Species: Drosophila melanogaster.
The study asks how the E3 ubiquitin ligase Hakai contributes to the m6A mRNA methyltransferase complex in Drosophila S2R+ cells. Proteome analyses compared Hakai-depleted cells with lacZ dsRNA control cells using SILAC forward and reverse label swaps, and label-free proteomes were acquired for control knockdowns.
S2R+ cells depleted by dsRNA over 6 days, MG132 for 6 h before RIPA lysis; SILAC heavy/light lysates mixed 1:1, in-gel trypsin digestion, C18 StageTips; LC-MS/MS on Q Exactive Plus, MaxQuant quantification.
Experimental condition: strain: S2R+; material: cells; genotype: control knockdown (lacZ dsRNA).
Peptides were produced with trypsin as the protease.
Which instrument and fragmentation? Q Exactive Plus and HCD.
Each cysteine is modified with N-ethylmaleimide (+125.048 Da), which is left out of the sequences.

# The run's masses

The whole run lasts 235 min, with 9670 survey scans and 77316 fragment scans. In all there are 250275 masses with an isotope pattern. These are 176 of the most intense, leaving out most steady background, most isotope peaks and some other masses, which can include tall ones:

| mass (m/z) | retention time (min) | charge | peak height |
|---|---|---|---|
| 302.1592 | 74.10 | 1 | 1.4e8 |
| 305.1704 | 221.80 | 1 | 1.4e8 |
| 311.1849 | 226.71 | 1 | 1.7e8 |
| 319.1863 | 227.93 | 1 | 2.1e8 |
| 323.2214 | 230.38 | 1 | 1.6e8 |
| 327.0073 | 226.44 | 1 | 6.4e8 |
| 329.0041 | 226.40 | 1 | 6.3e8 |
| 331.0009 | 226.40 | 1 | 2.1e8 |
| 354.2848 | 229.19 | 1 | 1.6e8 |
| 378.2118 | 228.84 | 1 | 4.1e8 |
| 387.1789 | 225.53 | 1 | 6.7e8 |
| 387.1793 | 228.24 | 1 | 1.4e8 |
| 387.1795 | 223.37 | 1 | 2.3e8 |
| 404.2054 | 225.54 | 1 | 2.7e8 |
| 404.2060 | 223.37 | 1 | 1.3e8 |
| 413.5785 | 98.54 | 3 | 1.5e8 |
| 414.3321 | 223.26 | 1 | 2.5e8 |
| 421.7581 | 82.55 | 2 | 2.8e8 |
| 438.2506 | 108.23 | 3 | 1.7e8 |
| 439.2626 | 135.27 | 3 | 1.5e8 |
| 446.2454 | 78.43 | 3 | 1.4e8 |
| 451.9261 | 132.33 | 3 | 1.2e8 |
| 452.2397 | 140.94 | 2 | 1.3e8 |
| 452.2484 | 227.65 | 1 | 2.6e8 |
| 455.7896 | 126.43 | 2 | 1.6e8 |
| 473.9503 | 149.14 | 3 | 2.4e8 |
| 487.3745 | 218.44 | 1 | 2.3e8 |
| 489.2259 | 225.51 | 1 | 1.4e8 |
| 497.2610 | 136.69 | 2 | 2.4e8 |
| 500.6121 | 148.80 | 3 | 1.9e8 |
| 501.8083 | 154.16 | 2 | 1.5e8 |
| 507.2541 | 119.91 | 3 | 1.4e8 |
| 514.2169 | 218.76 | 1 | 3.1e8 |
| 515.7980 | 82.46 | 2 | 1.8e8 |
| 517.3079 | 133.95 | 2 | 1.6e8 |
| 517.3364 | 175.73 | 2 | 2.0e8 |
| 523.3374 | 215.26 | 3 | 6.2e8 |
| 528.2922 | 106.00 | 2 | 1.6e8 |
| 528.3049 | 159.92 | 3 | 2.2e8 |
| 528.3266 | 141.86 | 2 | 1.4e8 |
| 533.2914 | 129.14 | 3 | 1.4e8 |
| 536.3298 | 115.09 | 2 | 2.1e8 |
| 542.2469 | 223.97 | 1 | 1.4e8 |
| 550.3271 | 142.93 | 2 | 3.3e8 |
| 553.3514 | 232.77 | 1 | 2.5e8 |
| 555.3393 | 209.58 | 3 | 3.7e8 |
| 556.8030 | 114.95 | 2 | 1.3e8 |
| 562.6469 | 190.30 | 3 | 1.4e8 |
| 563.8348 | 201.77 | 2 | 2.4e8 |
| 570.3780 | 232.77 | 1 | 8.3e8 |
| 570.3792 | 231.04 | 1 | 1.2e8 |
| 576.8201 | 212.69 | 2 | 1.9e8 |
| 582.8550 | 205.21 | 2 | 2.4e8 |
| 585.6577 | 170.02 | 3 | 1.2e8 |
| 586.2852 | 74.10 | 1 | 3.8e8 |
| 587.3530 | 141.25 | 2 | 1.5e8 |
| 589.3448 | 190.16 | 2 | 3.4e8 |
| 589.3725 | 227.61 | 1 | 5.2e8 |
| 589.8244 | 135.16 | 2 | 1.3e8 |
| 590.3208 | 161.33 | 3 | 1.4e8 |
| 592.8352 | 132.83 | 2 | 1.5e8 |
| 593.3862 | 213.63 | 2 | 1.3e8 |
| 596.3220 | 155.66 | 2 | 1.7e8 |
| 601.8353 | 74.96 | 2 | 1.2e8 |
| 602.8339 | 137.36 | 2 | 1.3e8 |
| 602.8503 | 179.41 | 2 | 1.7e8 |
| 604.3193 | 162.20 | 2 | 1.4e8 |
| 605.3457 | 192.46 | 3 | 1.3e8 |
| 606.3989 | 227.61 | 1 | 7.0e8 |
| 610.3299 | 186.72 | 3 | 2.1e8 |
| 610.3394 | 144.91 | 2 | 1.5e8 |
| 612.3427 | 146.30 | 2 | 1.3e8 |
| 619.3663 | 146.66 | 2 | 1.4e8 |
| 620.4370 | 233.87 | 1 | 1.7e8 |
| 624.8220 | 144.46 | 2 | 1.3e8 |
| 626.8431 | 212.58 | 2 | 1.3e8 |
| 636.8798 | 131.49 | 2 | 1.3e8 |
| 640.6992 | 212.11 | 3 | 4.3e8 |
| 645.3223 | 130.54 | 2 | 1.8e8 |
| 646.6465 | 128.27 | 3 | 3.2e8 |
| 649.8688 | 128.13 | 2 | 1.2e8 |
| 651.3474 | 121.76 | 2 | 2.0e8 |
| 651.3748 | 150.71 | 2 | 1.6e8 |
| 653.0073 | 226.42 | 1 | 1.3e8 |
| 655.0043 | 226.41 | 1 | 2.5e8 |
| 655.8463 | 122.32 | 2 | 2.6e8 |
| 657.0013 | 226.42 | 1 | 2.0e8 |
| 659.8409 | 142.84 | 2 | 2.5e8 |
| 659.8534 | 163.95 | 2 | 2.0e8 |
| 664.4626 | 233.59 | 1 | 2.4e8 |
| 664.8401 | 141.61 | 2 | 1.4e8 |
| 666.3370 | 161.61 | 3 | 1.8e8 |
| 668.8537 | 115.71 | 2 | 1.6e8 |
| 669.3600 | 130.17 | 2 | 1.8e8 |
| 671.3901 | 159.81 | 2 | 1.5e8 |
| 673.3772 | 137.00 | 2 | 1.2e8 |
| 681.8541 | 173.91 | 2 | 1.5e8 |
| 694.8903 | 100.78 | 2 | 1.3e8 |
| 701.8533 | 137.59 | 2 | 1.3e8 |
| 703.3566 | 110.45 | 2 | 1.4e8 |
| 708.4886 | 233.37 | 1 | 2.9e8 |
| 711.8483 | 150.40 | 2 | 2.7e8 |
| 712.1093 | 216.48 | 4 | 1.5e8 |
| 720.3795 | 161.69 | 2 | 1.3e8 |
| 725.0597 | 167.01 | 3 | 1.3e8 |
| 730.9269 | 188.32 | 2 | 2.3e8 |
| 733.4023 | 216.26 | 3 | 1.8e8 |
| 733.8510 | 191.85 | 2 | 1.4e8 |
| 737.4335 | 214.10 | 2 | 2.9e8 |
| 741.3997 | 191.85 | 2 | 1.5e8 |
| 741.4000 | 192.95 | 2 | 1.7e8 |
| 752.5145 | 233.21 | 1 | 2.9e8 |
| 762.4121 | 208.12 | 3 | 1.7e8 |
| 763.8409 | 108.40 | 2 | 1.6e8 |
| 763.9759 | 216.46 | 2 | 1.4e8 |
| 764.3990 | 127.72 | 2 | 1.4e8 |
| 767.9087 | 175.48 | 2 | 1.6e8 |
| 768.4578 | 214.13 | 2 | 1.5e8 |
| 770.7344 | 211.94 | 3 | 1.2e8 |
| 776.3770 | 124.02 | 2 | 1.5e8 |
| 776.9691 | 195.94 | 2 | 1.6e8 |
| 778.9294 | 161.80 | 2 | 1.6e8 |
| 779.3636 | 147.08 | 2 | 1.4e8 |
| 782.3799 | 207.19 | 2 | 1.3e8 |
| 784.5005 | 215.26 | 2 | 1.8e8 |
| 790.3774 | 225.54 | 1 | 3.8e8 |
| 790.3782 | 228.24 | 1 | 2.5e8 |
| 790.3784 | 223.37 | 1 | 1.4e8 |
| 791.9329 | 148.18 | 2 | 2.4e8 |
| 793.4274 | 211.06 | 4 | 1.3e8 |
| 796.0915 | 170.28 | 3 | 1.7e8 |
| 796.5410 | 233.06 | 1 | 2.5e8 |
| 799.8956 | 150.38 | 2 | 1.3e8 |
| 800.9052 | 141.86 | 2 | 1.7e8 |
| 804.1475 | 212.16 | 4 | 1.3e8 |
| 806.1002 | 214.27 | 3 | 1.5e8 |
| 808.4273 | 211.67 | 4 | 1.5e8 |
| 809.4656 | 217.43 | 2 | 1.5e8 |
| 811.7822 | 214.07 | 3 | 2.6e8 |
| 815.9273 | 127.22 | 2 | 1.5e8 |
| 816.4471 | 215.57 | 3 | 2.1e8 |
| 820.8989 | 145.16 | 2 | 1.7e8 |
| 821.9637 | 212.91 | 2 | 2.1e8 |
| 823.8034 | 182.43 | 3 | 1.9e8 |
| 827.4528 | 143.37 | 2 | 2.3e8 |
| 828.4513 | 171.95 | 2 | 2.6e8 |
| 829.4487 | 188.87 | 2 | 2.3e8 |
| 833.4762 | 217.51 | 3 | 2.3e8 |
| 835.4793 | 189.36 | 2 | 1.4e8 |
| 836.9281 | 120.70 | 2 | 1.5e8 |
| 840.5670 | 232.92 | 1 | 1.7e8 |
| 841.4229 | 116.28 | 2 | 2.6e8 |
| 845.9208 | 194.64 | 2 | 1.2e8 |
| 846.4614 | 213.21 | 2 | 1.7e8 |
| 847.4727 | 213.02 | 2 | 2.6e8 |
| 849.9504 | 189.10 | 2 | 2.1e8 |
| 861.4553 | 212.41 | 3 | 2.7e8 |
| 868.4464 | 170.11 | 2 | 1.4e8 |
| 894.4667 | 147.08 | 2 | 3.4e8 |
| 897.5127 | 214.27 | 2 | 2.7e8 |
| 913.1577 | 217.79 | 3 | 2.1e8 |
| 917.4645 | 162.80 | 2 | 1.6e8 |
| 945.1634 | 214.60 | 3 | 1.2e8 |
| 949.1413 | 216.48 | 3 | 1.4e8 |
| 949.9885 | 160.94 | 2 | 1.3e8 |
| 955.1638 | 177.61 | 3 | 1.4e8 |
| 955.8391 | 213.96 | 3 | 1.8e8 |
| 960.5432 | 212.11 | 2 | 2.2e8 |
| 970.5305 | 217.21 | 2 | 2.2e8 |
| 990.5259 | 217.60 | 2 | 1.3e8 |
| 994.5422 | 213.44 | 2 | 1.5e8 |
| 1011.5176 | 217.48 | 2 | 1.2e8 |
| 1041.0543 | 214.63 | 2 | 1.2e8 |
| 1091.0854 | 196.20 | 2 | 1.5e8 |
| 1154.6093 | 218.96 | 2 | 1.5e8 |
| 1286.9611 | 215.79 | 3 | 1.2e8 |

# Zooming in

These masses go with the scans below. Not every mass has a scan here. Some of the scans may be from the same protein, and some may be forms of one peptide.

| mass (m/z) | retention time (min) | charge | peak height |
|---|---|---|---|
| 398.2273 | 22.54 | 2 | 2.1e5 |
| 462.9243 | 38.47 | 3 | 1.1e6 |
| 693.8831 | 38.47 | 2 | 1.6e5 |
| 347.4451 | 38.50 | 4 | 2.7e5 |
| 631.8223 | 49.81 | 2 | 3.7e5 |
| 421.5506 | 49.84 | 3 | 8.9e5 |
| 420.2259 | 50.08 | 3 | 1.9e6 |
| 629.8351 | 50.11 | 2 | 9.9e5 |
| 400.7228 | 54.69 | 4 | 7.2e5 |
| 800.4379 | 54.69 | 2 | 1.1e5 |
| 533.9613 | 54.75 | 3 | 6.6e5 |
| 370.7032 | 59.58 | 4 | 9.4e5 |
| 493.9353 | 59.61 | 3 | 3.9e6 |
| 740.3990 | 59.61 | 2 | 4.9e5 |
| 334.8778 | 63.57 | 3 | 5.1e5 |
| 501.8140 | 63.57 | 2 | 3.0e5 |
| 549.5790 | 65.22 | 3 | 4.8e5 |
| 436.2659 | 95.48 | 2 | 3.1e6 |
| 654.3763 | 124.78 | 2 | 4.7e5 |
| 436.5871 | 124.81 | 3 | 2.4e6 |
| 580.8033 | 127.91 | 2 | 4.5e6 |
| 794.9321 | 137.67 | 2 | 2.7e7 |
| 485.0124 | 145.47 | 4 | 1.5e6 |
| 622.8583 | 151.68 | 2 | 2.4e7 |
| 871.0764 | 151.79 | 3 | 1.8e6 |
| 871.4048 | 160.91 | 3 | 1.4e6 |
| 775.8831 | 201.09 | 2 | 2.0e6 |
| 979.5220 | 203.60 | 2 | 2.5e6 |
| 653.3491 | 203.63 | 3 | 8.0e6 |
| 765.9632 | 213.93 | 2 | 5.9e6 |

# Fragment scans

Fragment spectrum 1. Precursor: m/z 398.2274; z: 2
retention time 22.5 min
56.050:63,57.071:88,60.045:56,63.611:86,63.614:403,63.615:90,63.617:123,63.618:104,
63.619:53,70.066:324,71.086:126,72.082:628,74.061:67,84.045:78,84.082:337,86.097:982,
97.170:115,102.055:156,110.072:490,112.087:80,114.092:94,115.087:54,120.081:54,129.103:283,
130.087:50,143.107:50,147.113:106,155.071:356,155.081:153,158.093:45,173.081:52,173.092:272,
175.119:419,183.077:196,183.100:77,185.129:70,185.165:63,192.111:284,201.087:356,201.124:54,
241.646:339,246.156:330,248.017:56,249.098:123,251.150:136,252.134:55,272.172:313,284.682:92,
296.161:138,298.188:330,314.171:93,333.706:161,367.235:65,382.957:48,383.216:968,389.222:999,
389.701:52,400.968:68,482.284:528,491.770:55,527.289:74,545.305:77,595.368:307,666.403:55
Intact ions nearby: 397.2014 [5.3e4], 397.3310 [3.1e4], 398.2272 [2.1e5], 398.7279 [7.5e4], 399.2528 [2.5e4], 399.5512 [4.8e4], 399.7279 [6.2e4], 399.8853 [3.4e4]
Fragment matches:
y1+	175.119
y2+	246.156
y3+	383.216
y4+	482.284
y4++	241.646
y5+	595.368
y5++	298.188
y6+	666.403
y6++	333.706
b2+	201.087
b3+	314.171
y1-NH3+	158.093
b2-H2O+	183.077
b3-H2O+	296.161
a1+	102.055
a2+	173.092
precursor-H2O++	389.222
int. AL	185.129
immonium V	72.082
immonium E-H2O	84.045
immonium L/I	86.097
immonium H	110.072
immonium R-NH3	112.087
Leading candidate: EALVHAR
Match probability: 0.99

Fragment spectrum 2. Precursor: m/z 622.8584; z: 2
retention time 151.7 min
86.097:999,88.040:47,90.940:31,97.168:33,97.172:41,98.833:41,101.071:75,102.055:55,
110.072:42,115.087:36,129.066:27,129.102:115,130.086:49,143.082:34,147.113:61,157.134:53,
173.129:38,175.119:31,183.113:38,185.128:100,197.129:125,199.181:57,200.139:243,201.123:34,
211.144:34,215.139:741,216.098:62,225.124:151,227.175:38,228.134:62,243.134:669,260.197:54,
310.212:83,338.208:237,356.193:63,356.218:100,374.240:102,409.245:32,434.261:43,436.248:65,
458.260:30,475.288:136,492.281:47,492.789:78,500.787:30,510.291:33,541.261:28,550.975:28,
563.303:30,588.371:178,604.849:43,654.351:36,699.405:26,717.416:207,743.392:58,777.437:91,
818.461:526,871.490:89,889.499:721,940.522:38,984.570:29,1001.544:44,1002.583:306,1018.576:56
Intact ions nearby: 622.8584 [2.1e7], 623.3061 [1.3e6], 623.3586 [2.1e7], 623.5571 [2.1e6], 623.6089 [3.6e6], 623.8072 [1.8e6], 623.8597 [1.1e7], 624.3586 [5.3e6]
Fragment matches:
y1+	147.113
y2+	260.197
y3+	374.240
y4+	475.288
y5+	588.371
y6+	717.416
y7+	818.461
y8+	889.499
y9+	1002.583
b2+	243.134
b3+	356.218
y1-H2O+	129.102
y1-NH3+	130.086
y4-NH3+	458.260
y6-H2O+	699.405
y8-H2O++	436.248
y9-H2O+	984.570
y9-H2O++	492.789
b2-H2O+	225.124
b3-H2O+	338.208
b4-H2O+	409.245
b5-H2O+	510.291
a1+	102.055
a2+	215.139
int. IA-CO	157.134
int. IA	185.128
int. LI-CO	199.181
int. NL-CO	200.139
int. TN	216.098
int. LI	227.175
int. NL	228.134
immonium L/I	86.097
Leading candidate: ELIATELTNLK
Match probability: 0.99

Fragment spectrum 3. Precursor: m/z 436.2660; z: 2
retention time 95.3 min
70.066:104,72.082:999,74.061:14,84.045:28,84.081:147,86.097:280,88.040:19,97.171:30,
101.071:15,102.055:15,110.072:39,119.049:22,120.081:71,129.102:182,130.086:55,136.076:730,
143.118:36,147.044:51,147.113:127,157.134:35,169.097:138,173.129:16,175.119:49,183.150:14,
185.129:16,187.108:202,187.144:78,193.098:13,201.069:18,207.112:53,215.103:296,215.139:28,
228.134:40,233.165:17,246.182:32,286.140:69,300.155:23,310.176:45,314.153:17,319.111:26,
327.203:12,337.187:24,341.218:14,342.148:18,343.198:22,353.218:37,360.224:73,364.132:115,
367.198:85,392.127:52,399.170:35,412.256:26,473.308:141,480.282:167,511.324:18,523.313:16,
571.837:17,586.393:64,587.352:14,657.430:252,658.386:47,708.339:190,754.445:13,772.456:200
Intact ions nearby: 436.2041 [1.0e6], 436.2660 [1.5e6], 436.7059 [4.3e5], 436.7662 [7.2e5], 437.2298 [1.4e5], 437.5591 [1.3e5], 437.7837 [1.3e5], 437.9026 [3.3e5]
Fragment matches:
y1+	147.113
y2+	246.182
y3+	360.224
y4+	473.308
y5+	586.393
y6+	657.430
y7+	772.456
b2+	215.103
b3+	286.140
y1-H2O+	129.102
y1-NH3+	130.086
y3-NH3+	343.198
y7-H2O+	754.445
a2+	187.108
int. AL-CO	157.134
int. AL	185.129
int. LN	228.134
int. DAL	300.155
int. LNV	327.203
int. LLN	341.218
int. ALLN	412.256
immonium V	72.082
immonium K-NH3	84.081
immonium L/I	86.097
immonium D	88.040
Leading candidate: VDALLNVK
Match probability: 0.99

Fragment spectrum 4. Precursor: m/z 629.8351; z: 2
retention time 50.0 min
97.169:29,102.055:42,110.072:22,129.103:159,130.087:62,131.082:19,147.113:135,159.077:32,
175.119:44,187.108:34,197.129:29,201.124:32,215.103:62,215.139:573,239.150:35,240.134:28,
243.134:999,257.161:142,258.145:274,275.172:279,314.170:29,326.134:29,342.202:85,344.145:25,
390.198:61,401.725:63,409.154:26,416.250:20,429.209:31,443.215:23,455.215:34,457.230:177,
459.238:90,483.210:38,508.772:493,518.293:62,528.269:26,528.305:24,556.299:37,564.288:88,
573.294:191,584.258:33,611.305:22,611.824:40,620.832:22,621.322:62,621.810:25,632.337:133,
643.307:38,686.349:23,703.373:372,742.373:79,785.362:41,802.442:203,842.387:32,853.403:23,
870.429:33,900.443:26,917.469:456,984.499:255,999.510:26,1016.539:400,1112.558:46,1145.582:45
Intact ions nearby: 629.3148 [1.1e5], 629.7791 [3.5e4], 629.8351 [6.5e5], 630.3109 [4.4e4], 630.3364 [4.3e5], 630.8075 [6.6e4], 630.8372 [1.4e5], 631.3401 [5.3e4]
Fragment matches:
y1+	147.113
y2+	275.172
y3+	390.198
y4+	518.293
y5+	632.337
y6+	703.373
y7+	802.442
y7++	401.725
y8+	917.469
y8++	459.238
y9+	1016.539
y9++	508.772
y10+	1145.582
y10++	573.294
b2+	243.134
b3+	342.202
b4+	457.230
b5+	556.299
b9+	984.499
b10+	1112.558
y1-H2O+	129.103
y1-NH3+	130.087
y2-H2O+	257.161
y2-NH3+	258.145
y6-NH3+	686.349
y8-NH3+	900.443
y9-NH3+	999.510
y10-H2O++	564.288
a2+	215.139
a5+	528.305
precursor-H2O++	620.832
precursor-NH3++	621.322
int. VD-CO	187.108
int. VD	215.103
int. VDV	314.170
int. EVD-H2O	326.134
int. EVD	344.145
int. ANKD	429.209
int. EVDV	443.215
immonium E	102.055
Leading candidate: LEVDVANKDQK
Match probability: 0.99

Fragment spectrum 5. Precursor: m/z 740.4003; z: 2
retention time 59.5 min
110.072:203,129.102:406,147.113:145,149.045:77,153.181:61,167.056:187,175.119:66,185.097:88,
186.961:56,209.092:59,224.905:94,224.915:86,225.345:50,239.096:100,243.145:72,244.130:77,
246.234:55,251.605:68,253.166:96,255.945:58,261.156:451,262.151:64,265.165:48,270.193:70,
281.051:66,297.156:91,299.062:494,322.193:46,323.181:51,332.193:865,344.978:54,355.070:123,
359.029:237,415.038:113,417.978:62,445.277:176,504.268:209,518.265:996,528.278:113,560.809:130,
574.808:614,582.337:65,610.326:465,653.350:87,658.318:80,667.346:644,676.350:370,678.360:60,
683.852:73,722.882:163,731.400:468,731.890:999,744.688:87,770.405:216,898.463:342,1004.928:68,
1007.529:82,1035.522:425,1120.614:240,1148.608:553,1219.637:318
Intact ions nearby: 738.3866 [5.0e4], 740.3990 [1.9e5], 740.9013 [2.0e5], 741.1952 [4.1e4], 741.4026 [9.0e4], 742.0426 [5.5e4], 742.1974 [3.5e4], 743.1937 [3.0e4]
Fragment matches:
y1+	147.113
y2+	261.156
y3+	332.193
y4+	445.277
y5+	582.337
y11++	683.852
b2+	270.193
b4+	528.278
b6+	770.405
b7+	898.463
b8+	1035.522
b8++	518.265
b9+	1148.608
b9++	574.808
b10+	1219.637
b10++	610.326
b11++	667.346
y1-H2O+	129.102
y2-H2O+	243.145
y2-NH3+	244.130
b2-NH3+	253.166
a8+	1007.529
a9+	1120.614
precursor-H2O++	731.400
precursor-NH3++	731.890
immonium H	110.072
Leading candidate: LREELEQHIANK
Match probability: 0.99

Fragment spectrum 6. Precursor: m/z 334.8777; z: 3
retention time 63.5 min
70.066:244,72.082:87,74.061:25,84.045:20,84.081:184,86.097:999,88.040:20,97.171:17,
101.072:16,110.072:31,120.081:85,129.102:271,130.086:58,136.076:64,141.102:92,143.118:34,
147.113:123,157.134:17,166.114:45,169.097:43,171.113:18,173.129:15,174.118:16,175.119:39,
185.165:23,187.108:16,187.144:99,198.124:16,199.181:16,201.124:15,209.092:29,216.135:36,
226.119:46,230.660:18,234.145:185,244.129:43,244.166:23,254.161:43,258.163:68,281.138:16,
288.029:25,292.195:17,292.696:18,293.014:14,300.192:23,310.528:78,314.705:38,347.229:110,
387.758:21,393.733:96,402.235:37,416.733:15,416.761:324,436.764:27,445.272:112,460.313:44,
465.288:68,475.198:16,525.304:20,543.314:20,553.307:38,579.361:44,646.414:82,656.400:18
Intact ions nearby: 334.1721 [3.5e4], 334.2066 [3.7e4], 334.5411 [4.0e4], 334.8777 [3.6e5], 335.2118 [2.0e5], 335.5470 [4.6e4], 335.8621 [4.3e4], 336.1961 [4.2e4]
Fragment matches:
y1+	147.113
y1++	74.061
y2+	234.145
y3+	347.229
y3++	174.118
y4+	460.313
y4++	230.660
y6+	646.414
y7++	387.758
y8++	445.272
b5+	543.314
b6+	656.400
y1-H2O+	129.102
y1-NH3+	130.086
y2-H2O+	216.135
y6-H2O++	314.705
b5-H2O+	525.304
a2+	201.124
int. SV-H2O	169.097
int. SV	187.108
int. DK	244.129
int. SVL	300.192
immonium V	72.082
immonium K-NH3	84.081
immonium L/I	86.097
immonium D	88.040
Leading candidate: IDKSVLISK
Match probability: 0.99

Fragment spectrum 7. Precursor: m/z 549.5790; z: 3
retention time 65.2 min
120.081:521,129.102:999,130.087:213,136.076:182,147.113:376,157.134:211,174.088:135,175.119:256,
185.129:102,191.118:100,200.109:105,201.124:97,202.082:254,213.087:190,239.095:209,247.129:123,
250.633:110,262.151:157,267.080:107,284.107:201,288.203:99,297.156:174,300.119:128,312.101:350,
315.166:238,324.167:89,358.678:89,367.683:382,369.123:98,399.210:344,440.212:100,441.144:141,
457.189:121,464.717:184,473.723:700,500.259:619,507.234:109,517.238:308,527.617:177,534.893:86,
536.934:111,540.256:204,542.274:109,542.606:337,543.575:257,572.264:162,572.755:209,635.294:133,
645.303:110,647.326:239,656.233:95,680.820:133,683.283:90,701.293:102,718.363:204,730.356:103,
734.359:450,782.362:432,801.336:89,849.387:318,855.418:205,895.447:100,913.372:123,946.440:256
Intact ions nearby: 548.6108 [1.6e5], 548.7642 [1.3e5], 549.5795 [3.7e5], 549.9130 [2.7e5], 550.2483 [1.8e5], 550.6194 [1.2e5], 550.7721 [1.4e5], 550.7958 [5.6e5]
Fragment matches:
y1+	175.119
y2+	262.151
y3+	399.210
y3++	200.109
y4+	500.259
y4++	250.633
y5+	647.326
y5++	324.167
y6+	734.359
y6++	367.683
y7+	849.387
y8+	946.440
y8++	473.723
y9++	517.238
b5+	701.293
b7+	913.372
b7++	457.189
y5-H2O++	315.166
y6-H2O++	358.678
y8-H2O++	464.717
y10-H2O++	572.264
y10-NH3++	572.755
b5-H2O+	683.283
precursor-H2O+++	543.575
int. PD	213.087
int. SPD	300.119
immonium F	120.081
Leading candidate: CKEQSPDSFTHSR
Match probability: 0.98
Looks chimeric with: NSIFQQGM(ox)R [z=2] - b2+ 202.082, y4+ 507.234, y5+ 635.294, y6+ 782.362, y7+ 895.447

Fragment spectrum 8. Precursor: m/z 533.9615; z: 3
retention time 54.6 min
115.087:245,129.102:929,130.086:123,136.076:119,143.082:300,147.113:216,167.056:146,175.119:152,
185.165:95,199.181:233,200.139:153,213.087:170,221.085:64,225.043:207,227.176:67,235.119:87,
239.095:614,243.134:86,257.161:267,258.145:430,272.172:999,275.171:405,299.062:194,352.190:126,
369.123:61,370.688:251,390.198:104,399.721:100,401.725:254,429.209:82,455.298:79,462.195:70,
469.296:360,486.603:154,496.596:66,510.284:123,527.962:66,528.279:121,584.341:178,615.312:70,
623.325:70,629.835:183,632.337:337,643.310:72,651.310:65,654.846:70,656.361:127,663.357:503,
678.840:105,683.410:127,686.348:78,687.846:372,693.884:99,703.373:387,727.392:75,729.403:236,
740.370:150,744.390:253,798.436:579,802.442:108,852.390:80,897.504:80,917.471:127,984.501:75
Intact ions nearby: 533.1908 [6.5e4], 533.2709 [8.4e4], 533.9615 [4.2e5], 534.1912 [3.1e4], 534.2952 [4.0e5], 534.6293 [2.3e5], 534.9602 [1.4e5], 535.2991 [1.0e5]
Compared with scan 4, this peptide measures about 341.21 Da heavier. The peaks in common include that scan's y1+, y2+, y3+, y5+, y6+, y7+, y7++ and y8+. Shifted by that mass, divided by the ion's charge: scan 4's b2+ to 584.341 (b6+ here), b3+ to 683.410 (b7+ here), b4+ to 798.436 (b8+ here), b5+ to 897.504 (b9+ here), y8++ to 629.835 (y11++ here).
Fragment matches:
y1+	147.113
y2+	275.171
y3+	390.198
y5+	632.337
y6+	703.373
y6++	352.190
y7+	802.442
y7++	401.725
y8+	917.471
y11++	629.835
y12++	693.884
y13++	729.403
y13+++	486.603
y14+++	510.284
b2+	143.082
b5+	455.298
b6+	584.341
b7+	683.410
b8+	798.436
b8++	399.721
b9+	897.504
b13++	663.357
b14++	727.392
y1-H2O+	129.102
y1-NH3+	130.086
y2-H2O+	257.161
y2-NH3+	258.145
y5-NH3+	615.312
y6-NH3+	686.348
b13-NH3++	654.846
a2+	115.087
precursor-H2O+++	527.962
int. AK	200.139
int. LE	243.134
int. ANKD	429.209
Leading candidate: AAAKLEVDVANKDQK
Match probability: 0.99

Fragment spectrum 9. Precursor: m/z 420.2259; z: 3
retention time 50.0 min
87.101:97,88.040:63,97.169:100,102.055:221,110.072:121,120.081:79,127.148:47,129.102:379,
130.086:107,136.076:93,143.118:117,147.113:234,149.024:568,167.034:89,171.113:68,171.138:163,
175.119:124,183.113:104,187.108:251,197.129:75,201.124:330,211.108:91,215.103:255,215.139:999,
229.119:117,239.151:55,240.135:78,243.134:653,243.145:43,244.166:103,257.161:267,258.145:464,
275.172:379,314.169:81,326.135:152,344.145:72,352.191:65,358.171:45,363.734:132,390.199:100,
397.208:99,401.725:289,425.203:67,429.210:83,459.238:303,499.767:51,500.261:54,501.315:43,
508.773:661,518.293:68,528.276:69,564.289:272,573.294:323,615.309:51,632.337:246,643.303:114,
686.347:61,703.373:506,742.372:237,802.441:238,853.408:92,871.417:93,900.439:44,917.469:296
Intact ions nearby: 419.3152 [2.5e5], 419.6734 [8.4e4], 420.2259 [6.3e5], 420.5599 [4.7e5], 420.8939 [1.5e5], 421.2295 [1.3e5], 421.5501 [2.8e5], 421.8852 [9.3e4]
The same neutral mass as scan 4, in a different charge state and at about the same time. Shared peaks include scan 4's y5+, y6+, y7+, y7++, y8+, y8++, y9++ and y10++.
Fragment matches:
y1+	147.113
y2+	275.172
y3+	390.199
y4+	518.293
y5+	632.337
y6+	703.373
y6++	352.191
y7+	802.441
y7++	401.725
y8+	917.469
y8++	459.238
y9++	508.773
y10++	573.294
b2+	243.134
y1-H2O+	129.102
y1-NH3+	130.086
y2-H2O+	257.161
y2-NH3+	258.145
y5-NH3+	615.309
y6-NH3+	686.347
y8-NH3+	900.439
y9-H2O++	499.767
y9-NH3++	500.261
y10-H2O++	564.289
a2+	215.139
int. VA-CO	143.118
int. VA	171.113
int. VD-CO	187.108
int. EV-CO	201.124
int. EV-H2O	211.108
int. VD	215.103
int. EV	229.119
int. NK	243.145
int. VDV	314.169
int. EVD-H2O	326.135
int. EVD	344.145
int. NKD	358.171
int. ANKD	429.210
immonium D	88.040
immonium E	102.055
Leading candidate: LEVDVANKDQK
Match probability: 0.99

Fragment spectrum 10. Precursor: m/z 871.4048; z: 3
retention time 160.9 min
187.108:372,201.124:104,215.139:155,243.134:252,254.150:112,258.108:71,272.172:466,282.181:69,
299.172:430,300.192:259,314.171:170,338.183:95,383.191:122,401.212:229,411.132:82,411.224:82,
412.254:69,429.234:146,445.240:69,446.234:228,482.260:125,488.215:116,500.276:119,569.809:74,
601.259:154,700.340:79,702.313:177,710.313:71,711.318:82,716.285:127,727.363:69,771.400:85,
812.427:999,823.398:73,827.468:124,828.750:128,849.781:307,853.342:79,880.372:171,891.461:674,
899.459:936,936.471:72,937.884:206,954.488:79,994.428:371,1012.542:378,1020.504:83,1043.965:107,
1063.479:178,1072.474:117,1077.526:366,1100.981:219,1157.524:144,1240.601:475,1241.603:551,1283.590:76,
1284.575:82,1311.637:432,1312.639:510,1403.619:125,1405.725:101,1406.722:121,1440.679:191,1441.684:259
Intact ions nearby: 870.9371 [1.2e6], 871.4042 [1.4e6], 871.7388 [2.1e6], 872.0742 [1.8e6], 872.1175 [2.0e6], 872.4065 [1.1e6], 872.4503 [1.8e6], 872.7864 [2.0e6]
Fragment matches:
y6+	601.259
y7+	716.285
y8+	853.342
y10+	1063.479
y13+	1403.619
y13++	702.313
y16++	880.372
y17++	937.884
y18++	994.428
y19++	1043.965
y20++	1072.474
y21++	1100.981
y22++	1157.524
b3+	299.172
b4+	412.254
Leading candidate: IGQLGGVLDGCAPNEPIHN(deam)GSTAEH
Match probability: 0.98

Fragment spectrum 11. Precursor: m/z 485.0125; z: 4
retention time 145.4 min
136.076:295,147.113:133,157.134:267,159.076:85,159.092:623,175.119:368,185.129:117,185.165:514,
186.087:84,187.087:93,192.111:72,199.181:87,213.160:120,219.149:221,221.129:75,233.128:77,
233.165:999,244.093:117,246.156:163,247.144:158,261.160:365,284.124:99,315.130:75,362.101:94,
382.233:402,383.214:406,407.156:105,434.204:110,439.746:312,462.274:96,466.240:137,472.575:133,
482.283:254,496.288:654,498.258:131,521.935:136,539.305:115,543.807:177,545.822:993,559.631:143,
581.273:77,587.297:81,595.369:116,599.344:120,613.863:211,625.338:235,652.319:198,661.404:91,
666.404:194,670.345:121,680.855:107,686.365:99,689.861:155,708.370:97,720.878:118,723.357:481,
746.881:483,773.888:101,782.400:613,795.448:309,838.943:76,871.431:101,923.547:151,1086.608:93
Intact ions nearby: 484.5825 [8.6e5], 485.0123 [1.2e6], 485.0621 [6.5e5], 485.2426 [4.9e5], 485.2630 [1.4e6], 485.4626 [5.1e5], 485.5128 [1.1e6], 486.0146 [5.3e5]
Relative to scan 1, this peptide measures about 1141.58 Da heavier. The peaks in common include that scan's y1+, y2+, y3+, y4+, y5+ and y6+.
Fragment matches:
y1+	175.119
y2+	246.156
y3+	383.214
y3++	192.111
y4+	482.283
y5+	595.369
y6+	666.404
y7+	795.448
y8+	923.547
y8++	462.274
y9+	1086.608
y9++	543.807
y10++	625.338
y11++	689.861
y12++	746.881
y12+++	498.258
y13++	782.400
y13+++	521.935
y14++	838.943
y14+++	559.631
b2+	261.160
y11-H2O++	680.855
y13-NH3++	773.888
a2+	233.165
int. LA-CO	157.134
int. LA	185.129
int. LV-CO	185.165
int. AN	186.087
int. LV	213.160
int. NE	244.093
int. ANE	315.130
int. NEY	407.156
immonium Y	136.076
Leading candidate: LFLANEYYKEALVHAR
Match probability: 0.99

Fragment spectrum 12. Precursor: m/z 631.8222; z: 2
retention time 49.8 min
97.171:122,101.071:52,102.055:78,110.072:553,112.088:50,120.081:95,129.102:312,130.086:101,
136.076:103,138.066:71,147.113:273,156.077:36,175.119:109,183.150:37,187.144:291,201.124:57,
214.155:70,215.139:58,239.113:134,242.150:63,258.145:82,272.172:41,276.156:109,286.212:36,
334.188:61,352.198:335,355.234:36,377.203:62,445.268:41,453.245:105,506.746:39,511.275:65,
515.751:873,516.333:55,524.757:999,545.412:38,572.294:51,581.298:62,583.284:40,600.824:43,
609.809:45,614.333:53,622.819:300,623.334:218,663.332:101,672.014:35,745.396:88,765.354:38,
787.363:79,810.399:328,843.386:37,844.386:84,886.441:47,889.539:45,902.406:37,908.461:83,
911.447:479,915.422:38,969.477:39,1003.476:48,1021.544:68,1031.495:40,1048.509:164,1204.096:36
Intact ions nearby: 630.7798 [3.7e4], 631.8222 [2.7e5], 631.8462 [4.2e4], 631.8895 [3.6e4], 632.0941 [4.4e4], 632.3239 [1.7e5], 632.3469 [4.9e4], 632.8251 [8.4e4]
Fragment matches:
y1+	147.113
y2+	276.156
y3+	377.203
y6+	663.332
y7+	810.399
y8+	911.447
y9+	1048.509
y9++	524.757
y10++	581.298
b2+	215.139
b3+	352.198
b4+	453.245
b8+	886.441
y1-H2O+	129.102
y1-NH3+	130.086
y2-H2O+	258.145
y9-H2O++	515.751
y10-H2O++	572.294
b3-H2O+	334.188
b9-H2O+	969.477
a2+	187.144
precursor-H2O++	622.819
int. HT	239.113
immonium E	102.055
immonium H	110.072
immonium F	120.081
Leading candidate: TLHTFTANTEK
Match probability: 0.99

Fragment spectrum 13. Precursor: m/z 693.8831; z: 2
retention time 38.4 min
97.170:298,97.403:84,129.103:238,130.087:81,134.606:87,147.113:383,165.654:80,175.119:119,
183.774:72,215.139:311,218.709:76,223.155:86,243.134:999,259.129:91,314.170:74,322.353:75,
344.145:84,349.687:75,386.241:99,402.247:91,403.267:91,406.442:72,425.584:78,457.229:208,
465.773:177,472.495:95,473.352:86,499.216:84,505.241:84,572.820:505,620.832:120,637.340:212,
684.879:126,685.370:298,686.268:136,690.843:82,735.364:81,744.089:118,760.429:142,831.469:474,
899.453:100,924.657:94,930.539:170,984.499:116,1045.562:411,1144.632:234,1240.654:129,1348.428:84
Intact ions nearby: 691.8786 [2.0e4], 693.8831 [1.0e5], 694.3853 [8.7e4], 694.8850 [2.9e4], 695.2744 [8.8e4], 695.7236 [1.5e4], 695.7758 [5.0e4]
Against scan 9, this peptide measures about 128.10 Da heavier. Recurring here: that scan's b2+ and y1+. Moved by the same mass, divided by the ion's charge: scan 9's y2+ to 403.267 (y3+ here), y5+ to 760.429 (y6+ here), y6+ to 831.469 (y7+ here), y7+ to 930.539 (y8+ here), y7++ to 465.773 (y8++ here).
Fragment matches:
y1+	147.113
y3+	403.267
y6+	760.429
y7+	831.469
y8+	930.539
y8++	465.773
y9+	1045.562
y10+	1144.632
y10++	572.820
y11++	637.340
b2+	243.134
b4+	457.229
b9+	984.499
b11+	1240.654
b11++	620.832
y1-H2O+	129.103
y1-NH3+	130.087
y3-NH3+	386.241
a2+	215.139
precursor-H2O++	684.879
precursor-NH3++	685.370
int. VDV	314.170
int. EVD	344.145
Leading candidate: LEVDVANKDQKK
Match probability: 0.99

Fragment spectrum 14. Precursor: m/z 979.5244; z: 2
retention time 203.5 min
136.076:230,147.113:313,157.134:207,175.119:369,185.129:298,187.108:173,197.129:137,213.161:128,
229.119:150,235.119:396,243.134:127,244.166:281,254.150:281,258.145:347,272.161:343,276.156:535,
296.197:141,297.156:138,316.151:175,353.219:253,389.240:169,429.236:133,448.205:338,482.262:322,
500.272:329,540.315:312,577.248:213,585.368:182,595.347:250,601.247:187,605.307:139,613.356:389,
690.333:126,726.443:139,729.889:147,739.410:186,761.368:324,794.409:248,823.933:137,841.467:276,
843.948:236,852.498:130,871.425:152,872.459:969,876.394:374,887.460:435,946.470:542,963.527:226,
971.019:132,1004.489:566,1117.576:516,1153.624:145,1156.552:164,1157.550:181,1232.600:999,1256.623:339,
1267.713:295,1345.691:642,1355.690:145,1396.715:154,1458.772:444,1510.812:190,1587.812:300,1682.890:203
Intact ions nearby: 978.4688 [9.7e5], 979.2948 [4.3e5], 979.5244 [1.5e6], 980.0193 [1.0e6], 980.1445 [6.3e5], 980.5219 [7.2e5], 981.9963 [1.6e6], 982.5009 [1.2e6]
Fragment matches:
y1+	147.113
y2+	276.156
y4+	448.205
y5+	577.248
y6+	690.333
y7+	761.368
y8+	876.394
y9+	1004.489
y10+	1117.576
y11+	1232.600
y12+	1345.691
y13+	1458.772
y13++	729.889
y14+	1587.812
y14++	794.409
y15++	843.948
y16++	887.460
b2+	185.129
b3+	272.161
b5+	500.272
b6+	613.356
b7+	726.443
b8+	841.467
b16+	1682.890
y2-H2O+	258.145
b3-H2O+	254.150
b4-H2O+	353.219
b5-H2O+	482.262
b6-H2O+	595.347
a2+	157.134
a3+	244.166
int. SV	187.108
int. VE	229.119
int. EL	243.134
int. SVE	316.151
int. LSVE	429.236
Leading candidate: ALSVELIDIKDALEGDEK
Match probability: 0.99

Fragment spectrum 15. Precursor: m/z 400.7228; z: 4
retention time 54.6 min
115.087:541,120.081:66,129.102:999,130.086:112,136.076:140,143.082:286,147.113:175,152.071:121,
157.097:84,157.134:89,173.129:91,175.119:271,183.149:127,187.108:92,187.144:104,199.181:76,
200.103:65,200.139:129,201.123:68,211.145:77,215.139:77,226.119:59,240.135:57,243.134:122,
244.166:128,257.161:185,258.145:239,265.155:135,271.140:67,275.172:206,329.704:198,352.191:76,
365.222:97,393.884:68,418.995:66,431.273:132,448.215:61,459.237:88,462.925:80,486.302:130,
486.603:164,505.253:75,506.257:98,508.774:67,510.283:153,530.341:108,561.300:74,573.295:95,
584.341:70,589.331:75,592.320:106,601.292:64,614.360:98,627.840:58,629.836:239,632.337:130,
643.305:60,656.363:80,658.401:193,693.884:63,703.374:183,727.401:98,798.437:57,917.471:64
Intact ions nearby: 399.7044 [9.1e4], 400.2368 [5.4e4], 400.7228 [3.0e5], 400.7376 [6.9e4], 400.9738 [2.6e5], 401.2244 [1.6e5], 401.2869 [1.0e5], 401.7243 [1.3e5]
Same neutral mass as scan 8, in a different charge state and at about the same time. Recurring here: scan 8's y5+, y6+, y6++, y8+, y11++, y12++, y13+++ and y14+++.
Fragment matches:
y1+	147.113
y2+	275.172
y5+	632.337
y6+	703.374
y6++	352.191
y8+	917.471
y8++	459.237
y9++	508.774
y10++	573.295
y11++	629.836
y12++	693.884
y12+++	462.925
y13+++	486.603
y14+++	510.283
b2+	143.082
b6+	584.341
b8+	798.437
y1-H2O+	129.102
y1-NH3+	130.086
y2-H2O+	257.161
y2-NH3+	258.145
a2+	115.087
Leading candidate: AAAKLEVDVANKDQK
Match probability: 0.99

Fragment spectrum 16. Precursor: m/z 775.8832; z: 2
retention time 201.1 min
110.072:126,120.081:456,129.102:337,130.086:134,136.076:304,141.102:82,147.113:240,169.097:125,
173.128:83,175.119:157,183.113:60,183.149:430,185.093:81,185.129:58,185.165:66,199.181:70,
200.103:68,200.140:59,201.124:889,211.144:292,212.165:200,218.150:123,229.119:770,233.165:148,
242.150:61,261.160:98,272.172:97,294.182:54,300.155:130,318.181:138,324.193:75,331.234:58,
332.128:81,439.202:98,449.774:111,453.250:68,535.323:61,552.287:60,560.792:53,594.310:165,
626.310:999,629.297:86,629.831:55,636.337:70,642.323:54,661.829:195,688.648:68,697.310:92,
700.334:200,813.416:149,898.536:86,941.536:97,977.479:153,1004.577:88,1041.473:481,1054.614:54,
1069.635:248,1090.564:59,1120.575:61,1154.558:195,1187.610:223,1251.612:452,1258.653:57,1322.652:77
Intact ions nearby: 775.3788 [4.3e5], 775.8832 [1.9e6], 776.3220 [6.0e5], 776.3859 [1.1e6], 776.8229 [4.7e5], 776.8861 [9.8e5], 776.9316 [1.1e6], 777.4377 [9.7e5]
Fragment matches:
y1+	147.113
y2+	294.182
y5+	629.297
y6+	700.334
y7+	813.416
y8+	1041.473
y9+	1154.558
y10+	1251.612
y10++	626.310
y11+	1322.652
y11++	661.829
b2+	229.119
b3+	300.155
y1-H2O+	129.102
y1-NH3+	130.086
y6-CH4SO+	636.337
y8-CH4SO+	977.479
y9-CH4SO+	1090.564
y10-CH4SO+	1187.610
y10-CH4SO++	594.310
y11-CH4SO+	1258.653
y11-CH4SO++	629.831
a2+	201.124
int. AP-CO	141.102
int. AP	169.097
int. PL-CO	183.149
int. IA	185.129
int. PL	211.144
int. PLC	439.202
int. PLCL	552.287
immonium F	120.081
Leading candidate: DIAPLCLAM(ox)STFK
Match probability: 0.99

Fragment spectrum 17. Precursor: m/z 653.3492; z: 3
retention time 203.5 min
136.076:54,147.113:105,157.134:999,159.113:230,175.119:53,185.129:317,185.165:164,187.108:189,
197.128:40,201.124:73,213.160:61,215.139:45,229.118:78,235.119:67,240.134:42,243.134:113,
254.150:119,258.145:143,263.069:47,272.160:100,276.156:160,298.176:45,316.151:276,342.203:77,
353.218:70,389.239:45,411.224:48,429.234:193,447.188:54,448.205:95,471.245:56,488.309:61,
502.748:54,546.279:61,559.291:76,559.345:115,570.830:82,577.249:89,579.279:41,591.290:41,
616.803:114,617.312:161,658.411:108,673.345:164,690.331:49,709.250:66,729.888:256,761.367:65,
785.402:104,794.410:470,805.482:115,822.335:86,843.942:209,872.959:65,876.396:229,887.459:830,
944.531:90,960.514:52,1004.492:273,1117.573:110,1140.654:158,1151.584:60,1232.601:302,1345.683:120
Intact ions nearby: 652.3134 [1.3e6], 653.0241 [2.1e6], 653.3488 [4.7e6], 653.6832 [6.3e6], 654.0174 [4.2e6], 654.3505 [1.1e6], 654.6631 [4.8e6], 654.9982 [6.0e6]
The same neutral mass as scan 14, at another charge and at about the same time. Shared peaks include scan 14's y9+, y10+, y11+, y12+, y13++, y14++, y15++ and y16++.
Fragment matches:
y1+	147.113
y2+	276.156
y4+	448.205
y5+	577.249
y6+	690.331
y7+	761.367
y8+	876.396
y9+	1004.492
y9++	502.748
y10+	1117.573
y10++	559.291
y11+	1232.601
y11++	616.803
y12+	1345.683
y12++	673.345
y13++	729.888
y14++	794.410
y15++	843.942
y16++	887.459
b2+	185.129
b3+	272.160
y2-H2O+	258.145
y14-H2O++	785.402
b3-H2O+	254.150
b4-H2O+	353.218
a2+	157.134
int. SV-CO	159.113
int. SV	187.108
int. LS	201.124
int. EL-CO	215.139
int. VE	229.118
int. EL	243.134
int. SVE	316.151
int. VEL	342.203
int. LSVE	429.234
int. ELID	471.245
Leading candidate: ALSVELIDIKDALEGDEK
Match probability: 0.99
Looks chimeric with: VLPHLQDSGGFFVAVLEK [z=3] - b2+ 213.160, y3+ 389.239, y4+ 488.309, y5+ 559.345, y6+ 658.411, y7+ 805.482, b11+ 1151.584

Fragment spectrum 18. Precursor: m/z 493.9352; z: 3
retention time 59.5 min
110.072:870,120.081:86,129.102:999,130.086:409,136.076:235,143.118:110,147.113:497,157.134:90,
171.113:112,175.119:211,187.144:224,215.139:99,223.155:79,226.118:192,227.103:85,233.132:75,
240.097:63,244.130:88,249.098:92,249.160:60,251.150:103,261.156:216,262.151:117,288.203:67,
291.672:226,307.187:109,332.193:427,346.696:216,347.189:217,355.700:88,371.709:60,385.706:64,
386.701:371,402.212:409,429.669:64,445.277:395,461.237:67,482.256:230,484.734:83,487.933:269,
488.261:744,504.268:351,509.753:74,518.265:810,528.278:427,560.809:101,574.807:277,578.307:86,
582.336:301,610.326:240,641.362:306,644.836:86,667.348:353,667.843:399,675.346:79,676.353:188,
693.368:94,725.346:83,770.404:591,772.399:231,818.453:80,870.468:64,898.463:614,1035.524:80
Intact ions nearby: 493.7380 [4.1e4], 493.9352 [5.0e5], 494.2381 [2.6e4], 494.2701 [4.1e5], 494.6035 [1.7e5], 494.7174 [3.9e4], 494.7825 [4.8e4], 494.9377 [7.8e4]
Same neutral mass as scan 5, at another charge and at about the same time. Recurring here: scan 5's b9++, b10++, b11++, y1+, y2+, y3+, y4+ and y5+.
Fragment matches:
y1+	147.113
y2+	261.156
y3+	332.193
y4+	445.277
y5+	582.336
y5++	291.672
y6++	355.700
b4+	528.278
b5+	641.362
b6+	770.404
b6++	385.706
b7+	898.463
b8+	1035.524
b8++	518.265
b9++	574.807
b10++	610.326
b11++	667.348
y1-H2O+	129.102
y1-NH3+	130.086
y2-NH3+	244.130
y6-NH3+	693.368
y6-NH3++	347.189
y11-NH3++	675.346
b8-NH3++	509.753
a7+	870.468
precursor-H2O+++	487.933
precursor-NH3+++	488.261
int. HI-CO	223.155
int. HI	251.150
immonium H	110.072
Leading candidate: LREELEQHIANK
Match probability: 0.99

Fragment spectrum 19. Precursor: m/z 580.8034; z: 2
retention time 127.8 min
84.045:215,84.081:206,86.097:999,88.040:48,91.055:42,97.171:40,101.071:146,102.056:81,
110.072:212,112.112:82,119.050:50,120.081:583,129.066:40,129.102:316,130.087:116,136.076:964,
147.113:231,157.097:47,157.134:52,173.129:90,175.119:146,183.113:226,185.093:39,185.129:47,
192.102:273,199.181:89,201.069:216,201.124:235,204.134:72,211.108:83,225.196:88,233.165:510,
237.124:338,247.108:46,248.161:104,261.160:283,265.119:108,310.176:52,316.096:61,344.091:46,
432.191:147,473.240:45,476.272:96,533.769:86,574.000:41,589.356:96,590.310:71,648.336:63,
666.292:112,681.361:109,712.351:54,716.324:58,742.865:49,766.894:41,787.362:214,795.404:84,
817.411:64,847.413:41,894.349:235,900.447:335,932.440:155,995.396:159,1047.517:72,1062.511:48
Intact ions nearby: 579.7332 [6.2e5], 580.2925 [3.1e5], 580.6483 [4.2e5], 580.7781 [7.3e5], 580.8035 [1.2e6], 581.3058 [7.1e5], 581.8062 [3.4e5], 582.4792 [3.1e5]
Against scan 11, the neutral mass is about 776.43 Da lighter. Shared peaks include that scan's b2+. Moved by the same mass: scan 11's y8+ to 147.113 (y1+ here), y9+ to 310.176 (y2+ here).
Fragment matches:
y1+	147.113
y2+	310.176
y3+	473.240
y5+	716.324
y6+	787.362
y7+	900.447
y8+	1047.517
b2+	261.160
y1-H2O+	129.102
y1-NH3+	130.087
a2+	233.165
int. LA-CO	157.134
int. LA	185.129
immonium E-H2O	84.045
immonium K-NH3	84.081
immonium L/I	86.097
immonium E	102.056
immonium F	120.081
immonium Y	136.076
Leading candidate: LFLANEYYK
Match probability: 0.99
Looks chimeric with: YTCSFCGK [z=2] - y2+ 204.134, b2+ 265.119, y3+ 432.191, y5+ 666.292, y6+ 894.349, y7+ 995.396

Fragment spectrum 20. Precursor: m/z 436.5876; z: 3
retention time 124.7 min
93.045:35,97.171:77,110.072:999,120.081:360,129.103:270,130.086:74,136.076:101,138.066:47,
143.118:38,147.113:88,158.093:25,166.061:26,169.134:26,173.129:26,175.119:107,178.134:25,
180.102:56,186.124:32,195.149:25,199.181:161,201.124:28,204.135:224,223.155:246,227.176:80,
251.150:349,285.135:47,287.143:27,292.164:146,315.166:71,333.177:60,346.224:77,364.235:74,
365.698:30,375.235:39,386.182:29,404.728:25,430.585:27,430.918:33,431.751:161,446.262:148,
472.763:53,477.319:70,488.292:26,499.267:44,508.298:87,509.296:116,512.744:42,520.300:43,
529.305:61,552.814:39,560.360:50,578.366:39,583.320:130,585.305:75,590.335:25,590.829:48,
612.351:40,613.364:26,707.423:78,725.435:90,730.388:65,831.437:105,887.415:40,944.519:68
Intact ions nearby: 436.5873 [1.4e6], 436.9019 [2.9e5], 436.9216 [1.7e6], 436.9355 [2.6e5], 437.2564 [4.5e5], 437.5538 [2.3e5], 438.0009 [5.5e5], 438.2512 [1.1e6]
Fragment matches:
y1+	147.113
y2+	204.135
y3+	333.177
y4+	446.262
y5+	583.320
y5++	292.164
y6+	730.388
y6++	365.698
y7+	831.437
y8+	944.519
y8++	472.763
y9++	529.305
b2+	251.150
b3+	364.235
b4+	477.319
b5+	578.366
b6+	725.435
b7++	431.751
b8++	488.292
b9++	552.814
y1-H2O+	129.103
y1-NH3+	130.086
y2-H2O+	186.124
y3-H2O+	315.166
y9-H2O++	520.300
b3-H2O+	346.224
b5-H2O+	560.360
b6-H2O+	707.423
a2+	223.155
precursor-H2O+++	430.585
int. LL-CO	199.181
int. LL	227.176
int. FH	285.135
int. TFH	386.182
int. LTFH	499.267
immonium H	110.072
immonium F	120.081
precursor-H2O+++ isotope	430.918
Leading candidate: HLLLTFHIEGK
Match probability: 0.99

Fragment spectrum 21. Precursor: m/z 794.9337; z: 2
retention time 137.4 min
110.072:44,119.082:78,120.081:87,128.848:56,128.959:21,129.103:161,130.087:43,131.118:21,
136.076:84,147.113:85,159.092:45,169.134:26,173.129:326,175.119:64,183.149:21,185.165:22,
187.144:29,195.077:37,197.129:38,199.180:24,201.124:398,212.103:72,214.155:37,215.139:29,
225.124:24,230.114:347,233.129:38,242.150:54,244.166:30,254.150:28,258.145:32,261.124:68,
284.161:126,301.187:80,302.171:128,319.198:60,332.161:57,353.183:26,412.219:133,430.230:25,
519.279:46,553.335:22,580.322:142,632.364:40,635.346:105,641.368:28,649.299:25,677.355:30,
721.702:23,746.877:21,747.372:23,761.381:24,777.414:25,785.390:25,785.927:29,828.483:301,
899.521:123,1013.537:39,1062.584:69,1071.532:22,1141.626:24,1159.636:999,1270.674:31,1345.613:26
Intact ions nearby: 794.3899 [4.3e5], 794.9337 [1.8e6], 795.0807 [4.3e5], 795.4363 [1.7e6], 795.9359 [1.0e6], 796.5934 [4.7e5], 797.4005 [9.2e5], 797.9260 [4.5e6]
Fragment matches:
y1+	147.113
y5+	519.279
y6+	632.364
y8+	828.483
y9+	899.521
y10+	1062.584
y11+	1159.636
y11++	580.322
b2+	201.124
b3+	302.171
b4+	430.230
b7+	761.381
y1-H2O+	129.103
y1-NH3+	130.087
y2-H2O+	258.145
y11-H2O+	1141.626
y12-NH3+	1270.674
y12-H2O++	635.346
b3-H2O+	284.161
b4-H2O+	412.219
a2+	173.129
precursor-H2O++	785.927
int. PV-CO	169.134
int. LT-CO	187.144
int. PV	197.129
int. TQ-H2O	212.103
int. LT	215.139
int. TQ	230.114
int. PY-CO	233.129
int. PY	261.124
int. PYA	332.161
int. PVLTAA	553.335
int. PYAPVL	641.368
immonium Y	136.076
Leading candidate: SLTQPYAPVLTAAEK
Match probability: 0.99

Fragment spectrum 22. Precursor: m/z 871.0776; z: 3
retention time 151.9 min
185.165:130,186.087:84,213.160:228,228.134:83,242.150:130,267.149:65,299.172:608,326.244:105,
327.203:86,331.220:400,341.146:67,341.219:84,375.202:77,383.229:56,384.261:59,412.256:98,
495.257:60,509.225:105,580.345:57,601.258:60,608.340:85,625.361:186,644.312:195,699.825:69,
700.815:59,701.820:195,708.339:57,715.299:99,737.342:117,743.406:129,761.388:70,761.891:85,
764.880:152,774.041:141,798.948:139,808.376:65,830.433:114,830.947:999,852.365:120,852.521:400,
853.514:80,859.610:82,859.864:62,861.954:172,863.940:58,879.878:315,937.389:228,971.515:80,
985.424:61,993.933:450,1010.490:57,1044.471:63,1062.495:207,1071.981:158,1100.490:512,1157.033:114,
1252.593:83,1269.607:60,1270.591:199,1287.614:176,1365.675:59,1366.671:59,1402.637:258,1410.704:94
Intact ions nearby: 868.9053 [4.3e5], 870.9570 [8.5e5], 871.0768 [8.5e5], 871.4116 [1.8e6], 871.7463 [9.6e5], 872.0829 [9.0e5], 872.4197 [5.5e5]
Against scan 10, this peptide measures about 0.98 Da lighter. The peaks in common include scan 10's b3+, b4+ and y6+. Shifted by that mass, divided by the ion's charge: scan 10's y7+ to 715.299, y8+ to 852.365, y10+ to 1062.495, y13+ to 1402.637, y13++ to 701.820.
Fragment matches:
y6+	601.258
y7+	715.299
y8+	852.365
y10+	1062.495
y13+	1402.637
y13++	701.820
y14++	737.342
y16++	879.878
y17++	937.389
y18++	993.933
y20++	1071.981
y21++	1100.490
y22++	1157.033
b3+	299.172
b4+	412.256
b7+	625.361
y18-NH3++	985.424
b7-NH3+	608.340
a4+	384.261
int. VL-CO	185.165
int. GQ	186.087
int. VL	213.160
int. LGG	228.134
int. QL	242.150
int. LGGV	327.203
int. PNE	341.146
Leading candidate: IGQLGGVLDGCAPNEPIHNGSTAEH
Match probability: 0.99

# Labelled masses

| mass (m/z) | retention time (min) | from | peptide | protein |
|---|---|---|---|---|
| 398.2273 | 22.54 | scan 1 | EALVHAR | rig |
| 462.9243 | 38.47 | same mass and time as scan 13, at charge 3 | LEVDVANKDQKK | rig |
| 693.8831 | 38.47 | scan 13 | LEVDVANKDQKK | rig |
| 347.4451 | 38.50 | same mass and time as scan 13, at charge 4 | LEVDVANKDQKK | rig |
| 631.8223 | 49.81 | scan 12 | TLHTFTANTEK | rig |
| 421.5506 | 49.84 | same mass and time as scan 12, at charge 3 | TLHTFTANTEK | rig |
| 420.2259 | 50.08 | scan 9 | LEVDVANKDQK | rig |
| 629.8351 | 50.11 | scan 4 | LEVDVANKDQK | rig |
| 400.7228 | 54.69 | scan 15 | AAAKLEVDVANKDQK | rig |
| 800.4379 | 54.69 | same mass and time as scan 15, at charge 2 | AAAKLEVDVANKDQK | rig |
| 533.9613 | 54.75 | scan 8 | AAAKLEVDVANKDQK | rig |
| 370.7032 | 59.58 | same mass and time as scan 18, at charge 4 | LREELEQHIANK | rig |
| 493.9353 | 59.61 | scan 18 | LREELEQHIANK | rig |
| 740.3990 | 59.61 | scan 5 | LREELEQHIANK | rig |
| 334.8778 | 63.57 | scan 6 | IDKSVLISK | rig |
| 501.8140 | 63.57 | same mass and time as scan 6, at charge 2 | IDKSVLISK | rig |
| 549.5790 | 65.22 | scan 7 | CKEQSPDSFTHSR | rig |
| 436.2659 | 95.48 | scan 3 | VDALLNVK | rig |
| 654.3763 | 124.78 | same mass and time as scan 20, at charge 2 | HLLLTFHIEGK | rig |
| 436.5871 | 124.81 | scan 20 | HLLLTFHIEGK | rig |
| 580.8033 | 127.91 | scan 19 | LFLANEYYK | rig |
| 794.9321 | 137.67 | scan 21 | SLTQPYAPVLTAAEK | rig |
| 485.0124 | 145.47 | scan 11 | LFLANEYYKEALVHAR | rig |
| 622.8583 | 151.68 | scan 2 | ELIATELTNLK | rig |
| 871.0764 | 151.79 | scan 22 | IGQLGGVLDGCAPNEPIHNGSTAEH | rig |
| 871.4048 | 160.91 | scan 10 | IGQLGGVLDGCAPNEPIHN(deam)GSTAEH | rig |
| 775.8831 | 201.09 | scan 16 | DIAPLCLAM(ox)STFK | rig |
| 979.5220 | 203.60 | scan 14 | ALSVELIDIKDALEGDEK | rig |
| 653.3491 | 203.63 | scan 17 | ALSVELIDIKDALEGDEK | rig |
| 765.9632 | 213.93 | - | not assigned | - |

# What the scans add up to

- Scans 1, 2, 3, 4, 5, 6, 7, 8, 9, 10, 11, 12, 13, 14, 15, 16, 17, 18, 19, 20, 21 and 22: 17 peptides of Gem-associated protein 5 (rig, Q86BY9). These scans cover residues 780-790, 804-814, 855-872, 878-885, 890-904, 914-929, 976-988, 1017-1025, 1035-1045, 1051-1075, 1129-1144 and 1211-1235 of its 1235 residues.